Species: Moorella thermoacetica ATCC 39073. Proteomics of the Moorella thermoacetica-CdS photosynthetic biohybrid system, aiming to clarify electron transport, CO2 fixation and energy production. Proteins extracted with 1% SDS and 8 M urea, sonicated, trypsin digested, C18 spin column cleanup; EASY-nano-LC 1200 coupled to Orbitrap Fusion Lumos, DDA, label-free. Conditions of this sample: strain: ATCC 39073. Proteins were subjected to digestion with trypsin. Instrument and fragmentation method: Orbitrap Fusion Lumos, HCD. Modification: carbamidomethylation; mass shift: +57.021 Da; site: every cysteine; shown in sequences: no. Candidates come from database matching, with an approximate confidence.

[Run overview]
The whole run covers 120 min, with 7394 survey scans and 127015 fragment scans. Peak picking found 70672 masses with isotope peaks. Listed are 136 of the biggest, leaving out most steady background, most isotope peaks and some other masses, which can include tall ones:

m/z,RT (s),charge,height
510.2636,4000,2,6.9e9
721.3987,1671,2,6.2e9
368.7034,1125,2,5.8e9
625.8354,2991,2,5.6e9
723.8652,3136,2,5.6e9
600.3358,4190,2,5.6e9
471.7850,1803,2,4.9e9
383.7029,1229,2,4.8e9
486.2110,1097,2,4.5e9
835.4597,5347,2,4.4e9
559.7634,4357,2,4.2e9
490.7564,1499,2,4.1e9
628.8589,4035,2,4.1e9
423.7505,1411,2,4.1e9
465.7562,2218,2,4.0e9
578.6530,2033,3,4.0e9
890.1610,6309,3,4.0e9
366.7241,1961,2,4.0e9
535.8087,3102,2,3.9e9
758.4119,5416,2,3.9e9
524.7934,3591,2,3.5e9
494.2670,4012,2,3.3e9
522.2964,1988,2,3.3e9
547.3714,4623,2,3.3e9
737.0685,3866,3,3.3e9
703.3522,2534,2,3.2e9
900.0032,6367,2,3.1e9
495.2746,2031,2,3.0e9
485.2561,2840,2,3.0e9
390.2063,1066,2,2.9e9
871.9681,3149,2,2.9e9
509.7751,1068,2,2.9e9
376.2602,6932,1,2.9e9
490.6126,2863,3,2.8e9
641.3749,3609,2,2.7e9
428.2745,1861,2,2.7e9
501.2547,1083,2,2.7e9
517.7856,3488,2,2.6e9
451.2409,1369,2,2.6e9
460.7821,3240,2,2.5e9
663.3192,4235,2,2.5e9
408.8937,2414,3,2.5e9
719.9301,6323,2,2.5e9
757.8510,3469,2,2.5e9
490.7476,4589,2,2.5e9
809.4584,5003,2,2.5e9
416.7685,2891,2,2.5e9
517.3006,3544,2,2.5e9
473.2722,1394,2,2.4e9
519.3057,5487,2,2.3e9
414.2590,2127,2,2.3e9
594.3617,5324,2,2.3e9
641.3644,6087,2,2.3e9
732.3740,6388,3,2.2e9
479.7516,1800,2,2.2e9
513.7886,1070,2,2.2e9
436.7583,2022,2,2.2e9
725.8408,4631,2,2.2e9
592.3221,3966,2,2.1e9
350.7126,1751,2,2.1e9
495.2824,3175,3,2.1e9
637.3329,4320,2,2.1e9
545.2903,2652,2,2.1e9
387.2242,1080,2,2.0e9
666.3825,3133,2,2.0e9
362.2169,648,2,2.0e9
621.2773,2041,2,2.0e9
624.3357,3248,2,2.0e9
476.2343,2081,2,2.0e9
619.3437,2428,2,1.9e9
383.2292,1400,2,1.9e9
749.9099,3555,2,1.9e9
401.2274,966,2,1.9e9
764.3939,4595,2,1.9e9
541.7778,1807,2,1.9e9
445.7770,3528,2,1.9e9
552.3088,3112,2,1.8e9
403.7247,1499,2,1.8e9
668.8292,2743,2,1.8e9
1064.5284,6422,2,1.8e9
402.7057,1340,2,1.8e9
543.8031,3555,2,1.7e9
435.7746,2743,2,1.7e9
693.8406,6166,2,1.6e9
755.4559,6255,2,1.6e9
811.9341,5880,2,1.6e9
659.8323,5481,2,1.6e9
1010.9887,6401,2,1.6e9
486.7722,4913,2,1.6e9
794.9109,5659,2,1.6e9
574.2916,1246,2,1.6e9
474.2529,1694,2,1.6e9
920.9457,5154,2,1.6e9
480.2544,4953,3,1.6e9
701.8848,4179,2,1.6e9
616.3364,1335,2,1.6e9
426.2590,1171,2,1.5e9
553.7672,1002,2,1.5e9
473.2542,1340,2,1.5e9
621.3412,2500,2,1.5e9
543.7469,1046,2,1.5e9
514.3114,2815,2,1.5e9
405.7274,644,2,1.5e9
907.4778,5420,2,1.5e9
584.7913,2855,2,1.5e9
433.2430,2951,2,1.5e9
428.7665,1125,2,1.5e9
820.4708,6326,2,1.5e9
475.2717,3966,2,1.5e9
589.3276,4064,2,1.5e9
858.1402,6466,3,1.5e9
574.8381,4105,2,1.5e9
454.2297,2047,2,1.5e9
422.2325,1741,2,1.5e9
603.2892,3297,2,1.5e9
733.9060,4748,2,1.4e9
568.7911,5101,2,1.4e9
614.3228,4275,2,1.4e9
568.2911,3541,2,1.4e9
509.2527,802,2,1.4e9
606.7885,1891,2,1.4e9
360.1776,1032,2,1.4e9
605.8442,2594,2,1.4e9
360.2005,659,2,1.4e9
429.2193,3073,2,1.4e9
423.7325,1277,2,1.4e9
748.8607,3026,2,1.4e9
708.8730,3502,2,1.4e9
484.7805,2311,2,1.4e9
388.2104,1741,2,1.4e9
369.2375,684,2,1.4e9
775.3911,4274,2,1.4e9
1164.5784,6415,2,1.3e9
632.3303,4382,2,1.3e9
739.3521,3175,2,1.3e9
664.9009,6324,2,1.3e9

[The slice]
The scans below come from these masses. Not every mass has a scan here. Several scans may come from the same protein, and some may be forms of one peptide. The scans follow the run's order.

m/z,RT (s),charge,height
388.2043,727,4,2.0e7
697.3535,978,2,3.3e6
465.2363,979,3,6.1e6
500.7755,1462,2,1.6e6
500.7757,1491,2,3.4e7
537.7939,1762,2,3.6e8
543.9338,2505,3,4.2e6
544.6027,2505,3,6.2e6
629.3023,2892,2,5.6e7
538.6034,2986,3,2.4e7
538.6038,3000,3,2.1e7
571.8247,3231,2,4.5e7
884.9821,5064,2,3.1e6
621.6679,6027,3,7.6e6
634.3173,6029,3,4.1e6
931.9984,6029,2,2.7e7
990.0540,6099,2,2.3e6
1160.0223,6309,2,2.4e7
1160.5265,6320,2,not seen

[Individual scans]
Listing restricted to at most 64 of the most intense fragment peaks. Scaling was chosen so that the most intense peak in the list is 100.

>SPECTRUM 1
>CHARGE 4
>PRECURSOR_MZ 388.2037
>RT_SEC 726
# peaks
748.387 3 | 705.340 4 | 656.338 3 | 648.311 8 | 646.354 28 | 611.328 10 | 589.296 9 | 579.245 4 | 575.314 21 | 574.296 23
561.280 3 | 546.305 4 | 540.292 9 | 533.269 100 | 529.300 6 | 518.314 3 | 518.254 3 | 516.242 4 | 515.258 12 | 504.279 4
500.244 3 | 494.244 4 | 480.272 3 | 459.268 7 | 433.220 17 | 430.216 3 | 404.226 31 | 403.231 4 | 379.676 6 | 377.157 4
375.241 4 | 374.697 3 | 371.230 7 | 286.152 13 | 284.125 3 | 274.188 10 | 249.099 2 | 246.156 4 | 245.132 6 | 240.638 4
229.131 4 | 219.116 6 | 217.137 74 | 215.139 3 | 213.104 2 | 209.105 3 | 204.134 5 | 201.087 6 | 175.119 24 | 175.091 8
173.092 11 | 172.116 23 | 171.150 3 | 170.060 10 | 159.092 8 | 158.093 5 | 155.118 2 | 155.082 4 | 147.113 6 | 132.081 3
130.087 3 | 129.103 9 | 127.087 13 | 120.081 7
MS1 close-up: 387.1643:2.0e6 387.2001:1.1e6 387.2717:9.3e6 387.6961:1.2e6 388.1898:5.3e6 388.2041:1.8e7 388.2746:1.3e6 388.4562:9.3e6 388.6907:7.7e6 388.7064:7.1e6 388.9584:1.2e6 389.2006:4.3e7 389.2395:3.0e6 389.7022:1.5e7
ID: REFIQQHAHEVR (near certain)
From: DNA gyrase subunit B (gyrB, Q2RMJ2)
Identified fragments: {"175.119": "y1", "274.188": "y2", "403.231": "y3", "540.292": "y4", "611.328": "y5", "748.387": "y6", "374.697": "y6 2+", "286.152": "b2", "433.220": "b3", "546.305": "b4", "574.296": "b9 2+", "158.093": "y1-NH3", "430.216": "y7-NH3 2+", "494.244": "y8-NH3 2+", "518.314": "a4", "120.081": "imm F"}

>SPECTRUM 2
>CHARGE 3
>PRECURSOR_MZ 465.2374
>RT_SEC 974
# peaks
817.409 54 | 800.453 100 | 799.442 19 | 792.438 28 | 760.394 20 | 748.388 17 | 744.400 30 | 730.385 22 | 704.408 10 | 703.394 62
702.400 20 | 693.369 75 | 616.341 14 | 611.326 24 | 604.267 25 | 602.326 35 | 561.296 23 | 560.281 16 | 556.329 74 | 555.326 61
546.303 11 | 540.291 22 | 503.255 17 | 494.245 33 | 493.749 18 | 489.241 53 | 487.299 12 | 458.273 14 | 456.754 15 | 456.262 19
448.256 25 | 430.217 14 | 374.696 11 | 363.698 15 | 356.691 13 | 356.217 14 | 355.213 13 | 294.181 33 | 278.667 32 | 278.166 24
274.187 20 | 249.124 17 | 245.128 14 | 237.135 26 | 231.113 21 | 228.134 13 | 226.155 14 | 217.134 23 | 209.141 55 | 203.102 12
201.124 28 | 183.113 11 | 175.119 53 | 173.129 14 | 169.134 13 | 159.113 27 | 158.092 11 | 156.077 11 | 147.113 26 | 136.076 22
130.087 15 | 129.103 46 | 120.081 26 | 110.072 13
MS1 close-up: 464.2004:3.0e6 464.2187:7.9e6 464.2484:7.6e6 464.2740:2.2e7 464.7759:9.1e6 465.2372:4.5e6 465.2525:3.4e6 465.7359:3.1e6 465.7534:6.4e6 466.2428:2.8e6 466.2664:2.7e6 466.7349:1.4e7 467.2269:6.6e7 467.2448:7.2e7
Relative to scan 1, the neutral mass is about 156.10 Da lighter. Shared peaks include scan 1's y1, y2, y4, y5, y6 and y6 2+.
ID: EFIQQHAHEVR (near certain)
From: DNA gyrase subunit B (gyrB, Q2RMJ2)
Identified fragments: {"175.119": "y1", "274.187": "y2", "540.291": "y4", "611.326": "y5", "748.388": "y6", "374.696": "y6 2+", "158.092": "y1-NH3", "430.217": "y7-NH3 2+", "493.749": "y8-H2O 2+", "494.245": "y8-NH3 2+", "249.124": "a2", "110.072": "imm H", "120.081": "imm F"}

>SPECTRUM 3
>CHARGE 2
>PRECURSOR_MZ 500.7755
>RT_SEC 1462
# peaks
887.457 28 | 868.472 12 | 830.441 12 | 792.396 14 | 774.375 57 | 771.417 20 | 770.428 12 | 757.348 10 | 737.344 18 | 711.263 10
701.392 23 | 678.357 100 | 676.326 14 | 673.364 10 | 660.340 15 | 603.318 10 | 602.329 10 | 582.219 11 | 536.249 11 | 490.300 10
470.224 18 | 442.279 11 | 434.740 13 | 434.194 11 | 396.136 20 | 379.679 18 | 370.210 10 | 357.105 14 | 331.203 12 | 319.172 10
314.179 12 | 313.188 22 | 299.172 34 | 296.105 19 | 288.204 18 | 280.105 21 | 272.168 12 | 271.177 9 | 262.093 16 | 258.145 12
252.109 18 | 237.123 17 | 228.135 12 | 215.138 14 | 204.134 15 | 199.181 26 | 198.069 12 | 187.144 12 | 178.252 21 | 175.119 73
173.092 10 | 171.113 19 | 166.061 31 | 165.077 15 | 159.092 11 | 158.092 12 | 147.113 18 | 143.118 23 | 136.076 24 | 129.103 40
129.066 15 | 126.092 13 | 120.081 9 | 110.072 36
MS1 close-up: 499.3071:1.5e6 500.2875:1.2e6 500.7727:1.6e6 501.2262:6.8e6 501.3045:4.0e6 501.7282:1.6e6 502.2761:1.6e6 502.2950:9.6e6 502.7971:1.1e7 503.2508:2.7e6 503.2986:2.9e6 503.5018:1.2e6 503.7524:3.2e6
ID: ILNNEEIR (near certain)
From: DNA gyrase subunit B (gyrB, Q2RMJ2)
Identified fragments: {"175.119": "y1", "288.204": "y2", "774.375": "y6", "887.457": "y7", "158.092": "y1-NH3", "271.177": "y2-NH3", "757.348": "y6-NH3", "199.181": "a2"}

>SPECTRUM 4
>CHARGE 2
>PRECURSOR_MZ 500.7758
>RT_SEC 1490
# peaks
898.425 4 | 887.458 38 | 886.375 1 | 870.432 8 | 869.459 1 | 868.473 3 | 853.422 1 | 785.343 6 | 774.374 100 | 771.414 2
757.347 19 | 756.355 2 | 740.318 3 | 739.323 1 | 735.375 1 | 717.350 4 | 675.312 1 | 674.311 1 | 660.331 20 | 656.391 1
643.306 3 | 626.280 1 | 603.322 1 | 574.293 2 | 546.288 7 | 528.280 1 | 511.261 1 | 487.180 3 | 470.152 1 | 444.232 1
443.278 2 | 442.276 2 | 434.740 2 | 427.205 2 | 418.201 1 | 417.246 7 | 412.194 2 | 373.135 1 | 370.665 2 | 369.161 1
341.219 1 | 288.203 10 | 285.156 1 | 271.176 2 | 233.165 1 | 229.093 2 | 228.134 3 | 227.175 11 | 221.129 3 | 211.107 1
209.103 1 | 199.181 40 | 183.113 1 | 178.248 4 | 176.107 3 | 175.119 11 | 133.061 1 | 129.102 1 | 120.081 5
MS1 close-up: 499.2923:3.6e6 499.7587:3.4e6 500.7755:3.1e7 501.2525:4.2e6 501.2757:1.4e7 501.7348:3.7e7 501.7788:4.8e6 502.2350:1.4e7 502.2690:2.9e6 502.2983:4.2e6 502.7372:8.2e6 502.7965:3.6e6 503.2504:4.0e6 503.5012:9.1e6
Same precursor as scan 3 and at about the same time. Recurring here: scan 3's y1, y2, y6 and y7.
ID: ILNNEEIR (near certain)
From: DNA gyrase subunit B (gyrB, Q2RMJ2)
Identified fragments: {"175.119": "y1", "288.203": "y2", "417.246": "y3", "546.288": "y4", "660.331": "y5", "774.374": "y6", "887.458": "y7", "444.232": "y7 2+", "227.175": "b2", "341.219": "b3", "271.176": "y2-NH3", "528.280": "y4-H2O", "643.306": "y5-NH3", "757.347": "y6-NH3", "870.432": "y7-NH3", "199.181": "a2", "228.134": "int LN", "229.093": "int NN", "373.135": "int NEE", "487.180": "int NNEE"}

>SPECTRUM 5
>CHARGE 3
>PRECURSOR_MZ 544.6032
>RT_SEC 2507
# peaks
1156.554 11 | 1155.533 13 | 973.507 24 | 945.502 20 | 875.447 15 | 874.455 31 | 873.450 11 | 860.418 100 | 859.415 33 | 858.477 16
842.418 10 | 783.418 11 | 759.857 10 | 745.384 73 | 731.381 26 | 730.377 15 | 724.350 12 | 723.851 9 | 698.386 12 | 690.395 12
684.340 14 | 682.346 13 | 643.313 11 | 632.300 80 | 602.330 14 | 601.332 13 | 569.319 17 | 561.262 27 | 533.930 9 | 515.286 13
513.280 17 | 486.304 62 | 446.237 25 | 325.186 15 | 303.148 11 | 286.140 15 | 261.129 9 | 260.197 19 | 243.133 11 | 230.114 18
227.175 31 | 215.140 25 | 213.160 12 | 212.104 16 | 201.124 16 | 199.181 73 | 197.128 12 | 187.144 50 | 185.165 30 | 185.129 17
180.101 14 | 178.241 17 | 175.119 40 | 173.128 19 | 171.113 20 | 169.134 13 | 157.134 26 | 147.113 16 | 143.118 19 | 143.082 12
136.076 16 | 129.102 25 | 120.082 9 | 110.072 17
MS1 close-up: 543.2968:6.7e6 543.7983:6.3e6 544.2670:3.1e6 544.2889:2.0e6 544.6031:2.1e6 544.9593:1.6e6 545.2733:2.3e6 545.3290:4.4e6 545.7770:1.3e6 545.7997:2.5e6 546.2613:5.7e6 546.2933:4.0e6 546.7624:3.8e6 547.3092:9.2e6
ID: TILM[+15.9949]ADADVDGSHIR via the M+2 peak (likely)
From: DNA gyrase subunit B (gyrB, Q2RMJ2), if the peptide is right
Identified fragments: {"175.119": "y1", "569.319": "y5", "684.340": "y6", "783.418": "y7", "1155.533": "y11", "215.140": "b2", "197.128": "b2-H2O", "643.313": "b6-H2O", "187.144": "a2", "110.072": "imm H"}

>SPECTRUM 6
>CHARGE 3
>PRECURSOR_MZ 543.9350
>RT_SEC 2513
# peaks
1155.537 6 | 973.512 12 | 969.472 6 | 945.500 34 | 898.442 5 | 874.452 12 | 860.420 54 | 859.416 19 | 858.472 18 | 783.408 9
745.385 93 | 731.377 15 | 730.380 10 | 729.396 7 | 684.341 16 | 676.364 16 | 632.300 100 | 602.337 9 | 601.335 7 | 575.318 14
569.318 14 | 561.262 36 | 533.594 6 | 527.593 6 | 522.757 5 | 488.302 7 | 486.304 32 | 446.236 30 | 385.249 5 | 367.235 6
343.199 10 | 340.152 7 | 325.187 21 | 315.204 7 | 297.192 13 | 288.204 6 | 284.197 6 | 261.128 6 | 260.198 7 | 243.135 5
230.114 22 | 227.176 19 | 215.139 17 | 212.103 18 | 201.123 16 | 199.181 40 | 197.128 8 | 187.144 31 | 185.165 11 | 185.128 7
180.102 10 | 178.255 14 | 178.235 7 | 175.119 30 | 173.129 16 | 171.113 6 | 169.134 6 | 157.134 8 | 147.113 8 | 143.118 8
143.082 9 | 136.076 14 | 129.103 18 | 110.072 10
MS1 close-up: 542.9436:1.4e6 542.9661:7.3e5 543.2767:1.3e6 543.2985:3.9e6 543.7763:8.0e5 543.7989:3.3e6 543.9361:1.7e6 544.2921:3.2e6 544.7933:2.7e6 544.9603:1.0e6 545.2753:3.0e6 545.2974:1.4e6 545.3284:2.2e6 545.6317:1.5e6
ID: TILM[+15.9949]ADADVDGSHIR (very likely)
From: DNA gyrase subunit B (gyrB, Q2RMJ2)
Identified fragments: {"175.119": "y1", "288.204": "y2", "569.318": "y5", "684.341": "y6", "783.408": "y7", "898.442": "y8", "969.472": "y9", "1155.537": "y11", "215.139": "b2", "197.128": "b2-H2O", "187.144": "a2", "110.072": "imm H"}

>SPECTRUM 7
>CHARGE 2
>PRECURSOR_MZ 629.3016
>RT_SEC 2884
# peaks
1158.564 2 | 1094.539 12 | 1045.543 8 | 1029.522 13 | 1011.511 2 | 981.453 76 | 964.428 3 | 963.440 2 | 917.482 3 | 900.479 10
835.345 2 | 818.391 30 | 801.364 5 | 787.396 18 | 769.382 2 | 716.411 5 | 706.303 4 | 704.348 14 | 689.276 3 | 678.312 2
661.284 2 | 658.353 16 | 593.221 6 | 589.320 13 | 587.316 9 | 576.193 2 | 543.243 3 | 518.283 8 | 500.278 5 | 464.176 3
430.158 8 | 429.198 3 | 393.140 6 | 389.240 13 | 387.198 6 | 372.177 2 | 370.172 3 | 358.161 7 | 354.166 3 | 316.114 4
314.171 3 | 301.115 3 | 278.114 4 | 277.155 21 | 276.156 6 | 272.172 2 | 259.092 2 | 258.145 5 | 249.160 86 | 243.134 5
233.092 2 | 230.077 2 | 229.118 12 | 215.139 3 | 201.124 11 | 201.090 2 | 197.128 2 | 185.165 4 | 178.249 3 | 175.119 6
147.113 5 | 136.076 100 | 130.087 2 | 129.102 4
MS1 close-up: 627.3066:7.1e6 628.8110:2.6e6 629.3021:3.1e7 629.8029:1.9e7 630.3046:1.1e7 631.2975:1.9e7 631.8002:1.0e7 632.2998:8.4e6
ID: YLYNDAELEK (near certain)
From: DNA gyrase subunit B (gyrB, Q2RMJ2)
Identified fragments: {"147.113": "y1", "276.156": "y2", "389.240": "y3", "518.283": "y4", "589.320": "y5", "704.348": "y6", "818.391": "y7", "981.453": "y8", "1094.539": "y9", "277.155": "b2", "129.102": "y1-H2O", "130.087": "y1-NH3", "258.145": "y2-H2O", "801.364": "y7-NH3", "963.440": "y8-H2O", "249.160": "a2", "215.139": "int EL-CO", "230.077": "int ND", "243.134": "int EL", "278.114": "int YN", "301.115": "int NDA", "314.171": "int AEL", "316.114": "int DAE", "354.166": "int ELE-H2O", "372.177": "int ELE", "393.140": "int YND", "429.198": "int DAEL", "430.158": "int NDAE", "464.176": "int YNDA", "136.076": "imm Y"}

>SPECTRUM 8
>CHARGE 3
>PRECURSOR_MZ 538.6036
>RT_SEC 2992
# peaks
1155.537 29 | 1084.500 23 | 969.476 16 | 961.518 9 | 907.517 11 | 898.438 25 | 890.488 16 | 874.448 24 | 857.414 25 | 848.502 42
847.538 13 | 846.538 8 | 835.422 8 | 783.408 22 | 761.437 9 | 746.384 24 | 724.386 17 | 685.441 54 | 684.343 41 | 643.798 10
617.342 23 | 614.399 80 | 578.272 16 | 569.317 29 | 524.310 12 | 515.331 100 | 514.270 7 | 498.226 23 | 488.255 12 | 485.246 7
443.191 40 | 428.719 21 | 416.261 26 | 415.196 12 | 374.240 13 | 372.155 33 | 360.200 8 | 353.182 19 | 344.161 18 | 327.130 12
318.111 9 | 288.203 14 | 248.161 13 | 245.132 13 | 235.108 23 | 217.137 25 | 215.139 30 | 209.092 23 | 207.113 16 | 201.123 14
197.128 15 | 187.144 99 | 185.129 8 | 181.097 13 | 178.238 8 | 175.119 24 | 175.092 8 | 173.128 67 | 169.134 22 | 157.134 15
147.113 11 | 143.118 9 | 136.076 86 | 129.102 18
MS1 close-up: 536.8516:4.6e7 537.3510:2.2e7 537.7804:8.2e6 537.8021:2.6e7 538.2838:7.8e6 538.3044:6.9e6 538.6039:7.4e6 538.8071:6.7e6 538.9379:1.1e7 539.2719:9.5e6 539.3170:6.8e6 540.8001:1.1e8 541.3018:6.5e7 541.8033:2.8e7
Against scan 6, this peptide measures about 15.99 Da lighter. Recurring here: scan 6's y1, y2, y5, y6, y7, y8, y9 and y11.
ID: TILMADADVDGSHIR (near certain)
From: DNA gyrase subunit B (gyrB, Q2RMJ2)
Identified fragments: {"175.119": "y1", "288.203": "y2", "569.317": "y5", "684.343": "y6", "783.408": "y7", "898.438": "y8", "969.476": "y9", "485.246": "y9 2+", "1084.500": "y10", "1155.537": "y11", "578.272": "y11 2+", "643.798": "y12 2+", "215.139": "b2", "197.128": "b2-H2O", "187.144": "a2", "318.111": "int MAD"}
Probably mixed in: SLQEGWGGIK, charge 2, m/z 537.78; its peaks: y1 147.113, b2 201.123, y4 374.240, y6 617.342, y7 746.384, y8 874.448

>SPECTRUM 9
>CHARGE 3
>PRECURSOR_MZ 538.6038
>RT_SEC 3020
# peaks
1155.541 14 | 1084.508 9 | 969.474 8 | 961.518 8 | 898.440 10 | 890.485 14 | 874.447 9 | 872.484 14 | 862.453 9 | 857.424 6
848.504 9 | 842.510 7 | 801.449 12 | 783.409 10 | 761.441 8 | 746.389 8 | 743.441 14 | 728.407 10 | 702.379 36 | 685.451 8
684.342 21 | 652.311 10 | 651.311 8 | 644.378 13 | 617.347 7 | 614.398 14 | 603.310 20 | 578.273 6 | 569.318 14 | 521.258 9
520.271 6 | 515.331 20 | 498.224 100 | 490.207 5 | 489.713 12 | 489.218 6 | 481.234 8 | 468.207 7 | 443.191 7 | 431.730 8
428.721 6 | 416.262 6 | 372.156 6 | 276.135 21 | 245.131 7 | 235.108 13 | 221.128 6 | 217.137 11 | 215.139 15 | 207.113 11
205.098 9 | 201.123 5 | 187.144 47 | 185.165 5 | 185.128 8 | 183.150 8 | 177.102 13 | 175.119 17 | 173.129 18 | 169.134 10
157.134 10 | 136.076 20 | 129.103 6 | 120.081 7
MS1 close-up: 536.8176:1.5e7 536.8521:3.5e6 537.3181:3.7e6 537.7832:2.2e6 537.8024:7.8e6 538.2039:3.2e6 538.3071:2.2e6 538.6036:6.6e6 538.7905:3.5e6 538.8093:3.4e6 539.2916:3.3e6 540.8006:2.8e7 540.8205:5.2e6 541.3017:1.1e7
Same precursor as scan 8 and at about the same time. The peaks in common include scan 8's y5, y6, y7, y8, y9, y10, y11 and y11 2+.
ID: TILMADADVDGSHIR (near certain)
From: DNA gyrase subunit B (gyrB, Q2RMJ2)
Identified fragments: {"175.119": "y1", "569.318": "y5", "684.342": "y6", "783.409": "y7", "898.440": "y8", "969.474": "y9", "1084.508": "y10", "1155.541": "y11", "578.273": "y11 2+", "215.139": "b2", "187.144": "a2"}
Probably mixed in: GFAVVAEEVR, charge 2, m/z 538.79; its peaks: b2 205.098, b3 276.135, y5 603.310, y6 702.379, y7 801.449, y8 872.484

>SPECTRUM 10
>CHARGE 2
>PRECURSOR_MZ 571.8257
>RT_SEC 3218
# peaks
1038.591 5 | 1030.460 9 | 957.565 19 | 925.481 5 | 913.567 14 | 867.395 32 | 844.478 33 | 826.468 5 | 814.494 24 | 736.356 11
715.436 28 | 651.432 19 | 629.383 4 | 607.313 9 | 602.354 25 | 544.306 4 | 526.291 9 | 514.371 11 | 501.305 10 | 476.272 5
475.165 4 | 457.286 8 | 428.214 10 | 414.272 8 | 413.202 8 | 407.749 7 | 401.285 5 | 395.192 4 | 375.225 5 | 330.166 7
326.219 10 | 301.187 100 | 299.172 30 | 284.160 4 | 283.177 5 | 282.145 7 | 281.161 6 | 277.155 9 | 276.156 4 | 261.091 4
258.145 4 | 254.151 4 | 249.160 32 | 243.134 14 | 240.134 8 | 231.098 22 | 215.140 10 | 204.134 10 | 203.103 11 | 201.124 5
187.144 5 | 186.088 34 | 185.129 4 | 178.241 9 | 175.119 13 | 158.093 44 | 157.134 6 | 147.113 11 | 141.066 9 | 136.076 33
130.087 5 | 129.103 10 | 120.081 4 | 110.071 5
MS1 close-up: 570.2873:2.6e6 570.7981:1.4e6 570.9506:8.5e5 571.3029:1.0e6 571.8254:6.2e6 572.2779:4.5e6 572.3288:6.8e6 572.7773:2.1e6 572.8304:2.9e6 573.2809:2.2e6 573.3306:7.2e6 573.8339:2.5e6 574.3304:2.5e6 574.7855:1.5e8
ID: NALEITSLPGK (near certain)
From: DNA gyrase subunit B (gyrB, Q2RMJ2)
Identified fragments: {"147.113": "y1", "204.134": "y2", "301.187": "y3", "414.272": "y4", "501.305": "y5", "602.354": "y6", "715.436": "y7", "844.478": "y8", "957.565": "y9", "186.088": "b2", "299.172": "b3", "428.214": "b4", "129.103": "y1-H2O", "130.087": "y1-NH3", "283.177": "y3-H2O", "284.160": "y3-NH3", "826.468": "y8-H2O", "281.161": "b3-H2O", "282.145": "b3-NH3", "158.093": "a2", "157.134": "int AL-CO", "185.129": "int AL", "187.144": "int IT-CO", "201.124": "int SL", "215.140": "int IT", "243.134": "int LE"}
Probably mixed in: LYMEMTVEK, charge 2, m/z 572.28; its peaks: y2 276.156, b2 277.155, y3 375.225, y4 476.272, y5 607.313, y6 736.356, y7 867.395, y8 1030.460

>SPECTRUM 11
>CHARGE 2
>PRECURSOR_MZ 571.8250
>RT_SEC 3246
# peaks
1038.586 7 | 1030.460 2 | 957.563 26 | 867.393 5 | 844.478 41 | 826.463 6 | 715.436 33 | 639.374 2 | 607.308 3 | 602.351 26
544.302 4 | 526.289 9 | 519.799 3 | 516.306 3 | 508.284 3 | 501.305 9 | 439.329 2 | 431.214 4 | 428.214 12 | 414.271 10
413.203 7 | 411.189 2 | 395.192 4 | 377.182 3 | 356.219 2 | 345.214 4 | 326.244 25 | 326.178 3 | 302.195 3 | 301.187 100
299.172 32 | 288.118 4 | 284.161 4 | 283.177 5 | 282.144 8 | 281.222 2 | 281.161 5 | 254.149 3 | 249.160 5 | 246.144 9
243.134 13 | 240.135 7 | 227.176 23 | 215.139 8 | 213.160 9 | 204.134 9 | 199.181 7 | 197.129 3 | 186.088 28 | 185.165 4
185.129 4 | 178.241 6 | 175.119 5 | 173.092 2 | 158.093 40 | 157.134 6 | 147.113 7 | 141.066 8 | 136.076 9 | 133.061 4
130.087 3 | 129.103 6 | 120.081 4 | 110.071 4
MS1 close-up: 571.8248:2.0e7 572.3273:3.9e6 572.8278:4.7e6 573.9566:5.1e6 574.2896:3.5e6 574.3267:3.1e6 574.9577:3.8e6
The same precursor as scan 10 and at about the same time. Recurring here: that scan's y2, y3, y4, y5, y6, y7, y8 and y9.
ID: NALEITSLPGK (near certain)
From: DNA gyrase subunit B (gyrB, Q2RMJ2)
Identified fragments: {"147.113": "y1", "204.134": "y2", "301.187": "y3", "414.271": "y4", "501.305": "y5", "602.351": "y6", "715.436": "y7", "844.478": "y8", "957.563": "y9", "186.088": "b2", "299.172": "b3", "428.214": "b4", "129.103": "y1-H2O", "130.087": "y1-NH3", "283.177": "y3-H2O", "284.161": "y3-NH3", "826.463": "y8-H2O", "281.161": "b3-H2O", "282.144": "b3-NH3", "411.189": "b4-NH3", "158.093": "a2", "157.134": "int AL-CO", "185.129": "int AL", "197.129": "int IT-H2O", "215.139": "int IT", "243.134": "int LE", "356.219": "int LEI", "431.214": "int EITS"}

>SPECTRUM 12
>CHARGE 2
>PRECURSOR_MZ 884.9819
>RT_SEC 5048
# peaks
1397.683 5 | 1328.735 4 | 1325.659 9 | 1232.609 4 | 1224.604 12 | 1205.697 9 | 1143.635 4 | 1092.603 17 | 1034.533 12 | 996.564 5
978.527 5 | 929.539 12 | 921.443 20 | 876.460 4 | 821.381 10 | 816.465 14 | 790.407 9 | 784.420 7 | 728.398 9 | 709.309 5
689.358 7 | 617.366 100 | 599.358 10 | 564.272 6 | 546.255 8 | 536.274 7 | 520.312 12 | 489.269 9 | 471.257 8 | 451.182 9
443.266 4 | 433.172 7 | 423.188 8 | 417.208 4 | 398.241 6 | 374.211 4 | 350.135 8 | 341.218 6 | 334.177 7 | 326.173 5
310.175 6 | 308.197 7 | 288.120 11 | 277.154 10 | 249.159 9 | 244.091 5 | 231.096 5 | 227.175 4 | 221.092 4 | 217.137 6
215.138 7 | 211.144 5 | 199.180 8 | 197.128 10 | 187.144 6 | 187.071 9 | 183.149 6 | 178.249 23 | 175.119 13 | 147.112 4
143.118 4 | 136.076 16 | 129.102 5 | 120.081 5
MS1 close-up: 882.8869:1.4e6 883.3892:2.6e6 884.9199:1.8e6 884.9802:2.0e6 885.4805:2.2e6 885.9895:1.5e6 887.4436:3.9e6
ID: ITEGYIYIAQPPLYK (near certain)
From: DNA gyrase subunit B (gyrB, Q2RMJ2)
Identified fragments: {"147.112": "y1", "310.175": "y2", "520.312": "y4", "617.366": "y5", "816.465": "y7", "929.539": "y8", "1092.603": "y9", "1205.697": "y10", "215.138": "b2", "564.272": "b5", "129.102": "y1-H2O", "728.398": "y6-NH3", "197.128": "b2-H2O", "326.173": "b3-H2O", "546.255": "b5-H2O", "1232.609": "b11-NH3", "187.144": "a2", "536.274": "a5", "876.460": "parent-NH3 2+", "183.149": "int PL-CO", "187.071": "int EG", "211.144": "int PL", "221.092": "int GY", "231.096": "int TE", "249.159": "int YI-CO", "277.154": "int YI", "288.120": "int TEG", "308.197": "int PPL", "334.177": "int GYI", "350.135": "int EGY", "451.182": "int TEGY", "471.257": "int PPLY", "136.076": "imm Y"}

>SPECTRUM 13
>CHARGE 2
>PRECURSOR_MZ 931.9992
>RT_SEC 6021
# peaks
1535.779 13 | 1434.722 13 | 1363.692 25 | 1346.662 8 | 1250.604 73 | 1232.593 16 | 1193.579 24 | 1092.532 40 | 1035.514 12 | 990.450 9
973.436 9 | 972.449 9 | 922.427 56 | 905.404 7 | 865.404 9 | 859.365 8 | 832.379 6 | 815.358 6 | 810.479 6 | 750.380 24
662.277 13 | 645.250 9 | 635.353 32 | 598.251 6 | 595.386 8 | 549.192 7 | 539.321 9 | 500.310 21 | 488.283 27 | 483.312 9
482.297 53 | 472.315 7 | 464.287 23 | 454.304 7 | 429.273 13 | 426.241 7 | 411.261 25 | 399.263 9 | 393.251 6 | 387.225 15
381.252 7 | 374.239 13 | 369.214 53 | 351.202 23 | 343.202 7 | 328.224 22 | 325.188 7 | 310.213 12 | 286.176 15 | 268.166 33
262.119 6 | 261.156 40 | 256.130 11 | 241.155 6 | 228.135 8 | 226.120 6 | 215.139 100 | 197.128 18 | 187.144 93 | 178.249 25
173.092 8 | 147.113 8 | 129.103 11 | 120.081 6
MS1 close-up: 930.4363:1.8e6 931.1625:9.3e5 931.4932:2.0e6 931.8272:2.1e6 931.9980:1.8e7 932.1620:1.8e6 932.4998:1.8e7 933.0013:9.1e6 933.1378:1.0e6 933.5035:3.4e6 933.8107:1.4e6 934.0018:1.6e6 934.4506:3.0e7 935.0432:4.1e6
ID: TIITALGTGIGDDFNINK (near certain)
From: DNA gyrase subunit B (gyrB, Q2RMJ2)
Identified fragments: {"147.113": "y1", "261.156": "y2", "374.239": "y3", "488.283": "y4", "635.353": "y5", "750.380": "y6", "865.404": "y7", "922.427": "y8", "1035.514": "y9", "1092.532": "y10", "1193.579": "y11", "1250.604": "y12", "1363.692": "y13", "1434.722": "y14", "1535.779": "y15", "215.139": "b2", "328.224": "b3", "429.273": "b4", "500.310": "b5", "129.103": "y1-H2O", "905.404": "y8-NH3", "1232.593": "y12-H2O", "1346.662": "y13-NH3", "197.128": "b2-H2O", "310.213": "b3-H2O", "411.261": "b4-H2O", "482.297": "b5-H2O", "595.386": "b6-H2O", "810.479": "b9-H2O", "187.144": "a2", "472.315": "a5", "173.092": "int TA", "228.135": "int NI", "262.119": "int FN", "268.166": "int ITA-H2O", "286.176": "int ITA", "399.263": "int IITA", "120.081": "imm F"}

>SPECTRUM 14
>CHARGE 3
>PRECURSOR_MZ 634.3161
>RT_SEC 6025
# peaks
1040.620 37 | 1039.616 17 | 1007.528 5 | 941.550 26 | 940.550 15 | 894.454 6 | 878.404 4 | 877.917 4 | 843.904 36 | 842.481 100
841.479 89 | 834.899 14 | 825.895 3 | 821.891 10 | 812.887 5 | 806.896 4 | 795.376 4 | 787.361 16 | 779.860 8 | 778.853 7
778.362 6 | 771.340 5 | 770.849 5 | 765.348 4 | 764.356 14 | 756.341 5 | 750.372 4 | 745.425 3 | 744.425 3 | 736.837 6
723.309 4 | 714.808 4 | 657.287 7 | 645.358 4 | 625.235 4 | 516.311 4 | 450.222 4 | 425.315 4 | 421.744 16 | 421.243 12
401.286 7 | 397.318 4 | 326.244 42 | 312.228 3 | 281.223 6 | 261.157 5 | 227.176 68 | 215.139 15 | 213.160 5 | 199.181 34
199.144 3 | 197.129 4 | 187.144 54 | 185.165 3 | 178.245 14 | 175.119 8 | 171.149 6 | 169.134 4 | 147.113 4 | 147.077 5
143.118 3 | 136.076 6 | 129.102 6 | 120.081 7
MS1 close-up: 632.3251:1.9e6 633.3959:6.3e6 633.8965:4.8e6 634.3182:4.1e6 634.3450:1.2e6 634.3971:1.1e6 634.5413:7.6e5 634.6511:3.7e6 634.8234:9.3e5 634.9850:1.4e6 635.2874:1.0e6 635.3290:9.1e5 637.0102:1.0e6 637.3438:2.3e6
ID: TIITALGTGIGDDFNINK + a calcium ion in place of two protons (+37.947 Da) (site open) (toss-up)
From: DNA gyrase subunit B (gyrB, Q2RMJ2), if the peptide is right
Identified fragments: {"147.113": "y1", "261.157": "y2", "750.372": "y6", "736.837": "y14 2+", "787.361": "y15 2+", "843.904": "y16 2+", "215.139": "b2", "941.550": "b10", "129.102": "y1-H2O", "778.362": "y15-H2O 2+", "778.853": "y15-NH3 2+", "834.899": "y16-H2O 2+", "197.129": "b2-H2O", "187.144": "a2", "120.081": "imm F"}

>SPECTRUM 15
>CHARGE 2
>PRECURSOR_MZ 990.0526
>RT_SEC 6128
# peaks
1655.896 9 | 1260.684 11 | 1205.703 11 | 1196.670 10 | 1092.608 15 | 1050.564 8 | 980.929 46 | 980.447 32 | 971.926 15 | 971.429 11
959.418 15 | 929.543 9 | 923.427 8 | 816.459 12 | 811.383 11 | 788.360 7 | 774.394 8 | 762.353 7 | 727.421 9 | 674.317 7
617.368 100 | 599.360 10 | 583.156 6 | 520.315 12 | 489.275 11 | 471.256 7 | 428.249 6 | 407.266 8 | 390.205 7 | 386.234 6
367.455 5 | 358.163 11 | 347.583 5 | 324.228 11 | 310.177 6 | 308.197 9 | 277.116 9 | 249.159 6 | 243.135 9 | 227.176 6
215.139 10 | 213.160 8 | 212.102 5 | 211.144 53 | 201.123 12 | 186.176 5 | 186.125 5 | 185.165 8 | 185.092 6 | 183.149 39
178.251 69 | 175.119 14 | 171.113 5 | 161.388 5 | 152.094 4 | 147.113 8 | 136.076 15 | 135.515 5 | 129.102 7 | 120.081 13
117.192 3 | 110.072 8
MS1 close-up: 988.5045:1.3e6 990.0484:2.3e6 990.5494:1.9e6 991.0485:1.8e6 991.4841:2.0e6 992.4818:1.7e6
Compared with scan 12, the neutral mass is about 210.14 Da heavier. Shared peaks include that scan's y1, y2, y4, y5, y7, y8, y9 and y10.
ID: PLITEGYIYIAQPPLYK (near certain)
From: DNA gyrase subunit B (gyrB, Q2RMJ2)
Identified fragments: {"147.113": "y1", "310.177": "y2", "520.315": "y4", "617.368": "y5", "816.459": "y7", "929.543": "y8", "1092.608": "y9", "1205.703": "y10", "1655.896": "y14", "211.144": "b2", "324.228": "b3", "774.394": "b7", "1050.564": "b9", "129.102": "y1-H2O", "407.266": "b4-H2O", "183.149": "a2", "308.197": "int PPL", "136.076": "imm Y"}

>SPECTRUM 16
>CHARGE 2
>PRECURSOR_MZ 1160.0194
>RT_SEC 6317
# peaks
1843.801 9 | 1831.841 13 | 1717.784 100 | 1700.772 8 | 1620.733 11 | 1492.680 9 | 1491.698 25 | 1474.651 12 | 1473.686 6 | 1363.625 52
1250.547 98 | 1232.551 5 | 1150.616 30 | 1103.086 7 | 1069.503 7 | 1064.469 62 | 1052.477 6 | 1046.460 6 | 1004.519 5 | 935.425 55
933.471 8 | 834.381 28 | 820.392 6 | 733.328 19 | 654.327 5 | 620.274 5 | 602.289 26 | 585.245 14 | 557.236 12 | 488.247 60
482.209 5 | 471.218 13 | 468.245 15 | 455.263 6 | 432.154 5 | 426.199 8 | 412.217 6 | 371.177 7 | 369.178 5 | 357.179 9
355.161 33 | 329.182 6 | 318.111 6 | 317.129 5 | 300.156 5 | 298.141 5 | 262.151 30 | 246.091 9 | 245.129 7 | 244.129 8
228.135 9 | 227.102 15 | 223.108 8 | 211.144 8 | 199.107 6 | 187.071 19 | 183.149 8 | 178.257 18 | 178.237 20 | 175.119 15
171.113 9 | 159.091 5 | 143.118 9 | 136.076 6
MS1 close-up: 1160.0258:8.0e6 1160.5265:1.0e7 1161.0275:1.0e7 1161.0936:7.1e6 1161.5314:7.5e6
ID: GLGEMNPEQLWETTMNPESR (near certain)
From: DNA gyrase subunit B (gyrB, Q2RMJ2)
Identified fragments: {"175.119": "y1", "262.151": "y2", "488.247": "y4", "602.289": "y5", "733.328": "y6", "834.381": "y7", "935.425": "y8", "1064.469": "y9", "1250.547": "y10", "1363.625": "y11", "1491.698": "y12", "1620.733": "y13", "1831.841": "y15", "1046.460": "y17 2+", "171.113": "b2", "228.135": "b3", "357.179": "b4", "1069.503": "b10", "245.129": "y2-NH3", "471.218": "y4-NH3", "1232.551": "y10-H2O", "1473.686": "y12-H2O", "1474.651": "y12-NH3", "1700.772": "y14-NH3", "1052.477": "b10-NH3", "143.118": "a2", "329.182": "a4", "187.071": "int GE", "199.107": "int PE-CO", "227.102": "int PE", "246.091": "int MN", "300.156": "int LGE", "318.111": "int GEM", "355.161": "int PEQ", "432.154": "int GEMN", "468.245": "int PEQL", "654.327": "int PEQLW", "159.091": "imm W"}

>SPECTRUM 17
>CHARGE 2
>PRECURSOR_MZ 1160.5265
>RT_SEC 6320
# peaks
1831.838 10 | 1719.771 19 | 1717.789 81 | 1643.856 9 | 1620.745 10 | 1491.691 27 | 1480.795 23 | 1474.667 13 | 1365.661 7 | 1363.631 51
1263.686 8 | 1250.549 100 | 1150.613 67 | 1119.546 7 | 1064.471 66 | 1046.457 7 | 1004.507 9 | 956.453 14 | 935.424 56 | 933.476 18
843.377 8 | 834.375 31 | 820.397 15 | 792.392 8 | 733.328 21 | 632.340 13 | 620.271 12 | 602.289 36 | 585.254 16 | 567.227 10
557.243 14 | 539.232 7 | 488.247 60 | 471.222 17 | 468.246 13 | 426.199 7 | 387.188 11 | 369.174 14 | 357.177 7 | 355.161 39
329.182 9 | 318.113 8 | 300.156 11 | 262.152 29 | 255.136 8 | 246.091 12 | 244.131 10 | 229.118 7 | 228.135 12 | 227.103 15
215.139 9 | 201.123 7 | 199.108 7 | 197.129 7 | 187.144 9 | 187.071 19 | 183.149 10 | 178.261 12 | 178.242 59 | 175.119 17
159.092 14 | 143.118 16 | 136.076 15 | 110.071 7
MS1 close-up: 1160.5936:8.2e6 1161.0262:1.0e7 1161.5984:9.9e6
ID: GLGEMNPEQLWETTMNPESR via the M+1 peak (near certain)
From: DNA gyrase subunit B (gyrB, Q2RMJ2)
Identified fragments: {"175.119": "y1", "262.152": "y2", "488.247": "y4", "602.289": "y5", "733.328": "y6", "834.375": "y7", "935.424": "y8", "1064.471": "y9", "1250.549": "y10", "1363.631": "y11", "1491.691": "y12", "1620.745": "y13", "1831.838": "y15", "1046.457": "y17 2+", "228.135": "b3", "357.177": "b4", "471.222": "y4-NH3", "1474.667": "y12-NH3", "143.118": "a2", "329.182": "a4", "187.071": "int GE", "199.108": "int PE-CO", "227.103": "int PE", "246.091": "int MN", "300.156": "int LGE", "318.113": "int GEM", "355.161": "int PEQ", "468.246": "int PEQL", "159.092": "imm W"}

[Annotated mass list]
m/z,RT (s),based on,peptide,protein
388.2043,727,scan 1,REFIQQHAHEVR,gyrB
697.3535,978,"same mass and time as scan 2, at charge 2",EFIQQHAHEVR,gyrB
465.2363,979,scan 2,EFIQQHAHEVR,gyrB
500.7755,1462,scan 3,ILNNEEIR,gyrB
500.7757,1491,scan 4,ILNNEEIR,gyrB
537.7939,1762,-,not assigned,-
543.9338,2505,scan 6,TILM[+15.9949]ADADVDGSHIR,gyrB
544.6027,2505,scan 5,TILM[+15.9949]ADADVDGSHIR via the M+2 peak (uncertain),"gyrB, if the peptide is right"
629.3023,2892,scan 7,YLYNDAELEK,gyrB
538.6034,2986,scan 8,TILMADADVDGSHIR,gyrB
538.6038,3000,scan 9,TILMADADVDGSHIR,gyrB
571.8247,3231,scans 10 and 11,NALEITSLPGK,gyrB
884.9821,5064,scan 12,ITEGYIYIAQPPLYK,gyrB
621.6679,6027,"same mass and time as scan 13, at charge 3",TIITALGTGIGDDFNINK,gyrB
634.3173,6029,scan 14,"TIITALGTGIGDDFNINK, carrying a calcium ion in place of two protons (+37.947 Da) at an undetermined site (only a guess)","gyrB, if the peptide is right"
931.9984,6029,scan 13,TIITALGTGIGDDFNINK,gyrB
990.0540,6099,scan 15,PLITEGYIYIAQPPLYK,gyrB
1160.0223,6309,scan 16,GLGEMNPEQLWETTMNPESR,gyrB
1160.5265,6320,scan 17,GLGEMNPEQLWETTMNPESR via the M+1 peak,gyrB

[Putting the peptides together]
- Scans 1, 2, 3, 4, 6, 7, 8, 9, 10, 11, 12, 13, 15, 16 and 17: 10 peptides of DNA gyrase subunit B (gyrB, Q2RMJ2). These scans cover residues 397-407, 462-487, 493-507, 520-536, 545-554, 571-590 and 619-630 of its 634 residues. Scans 5 and 14 may belong here too.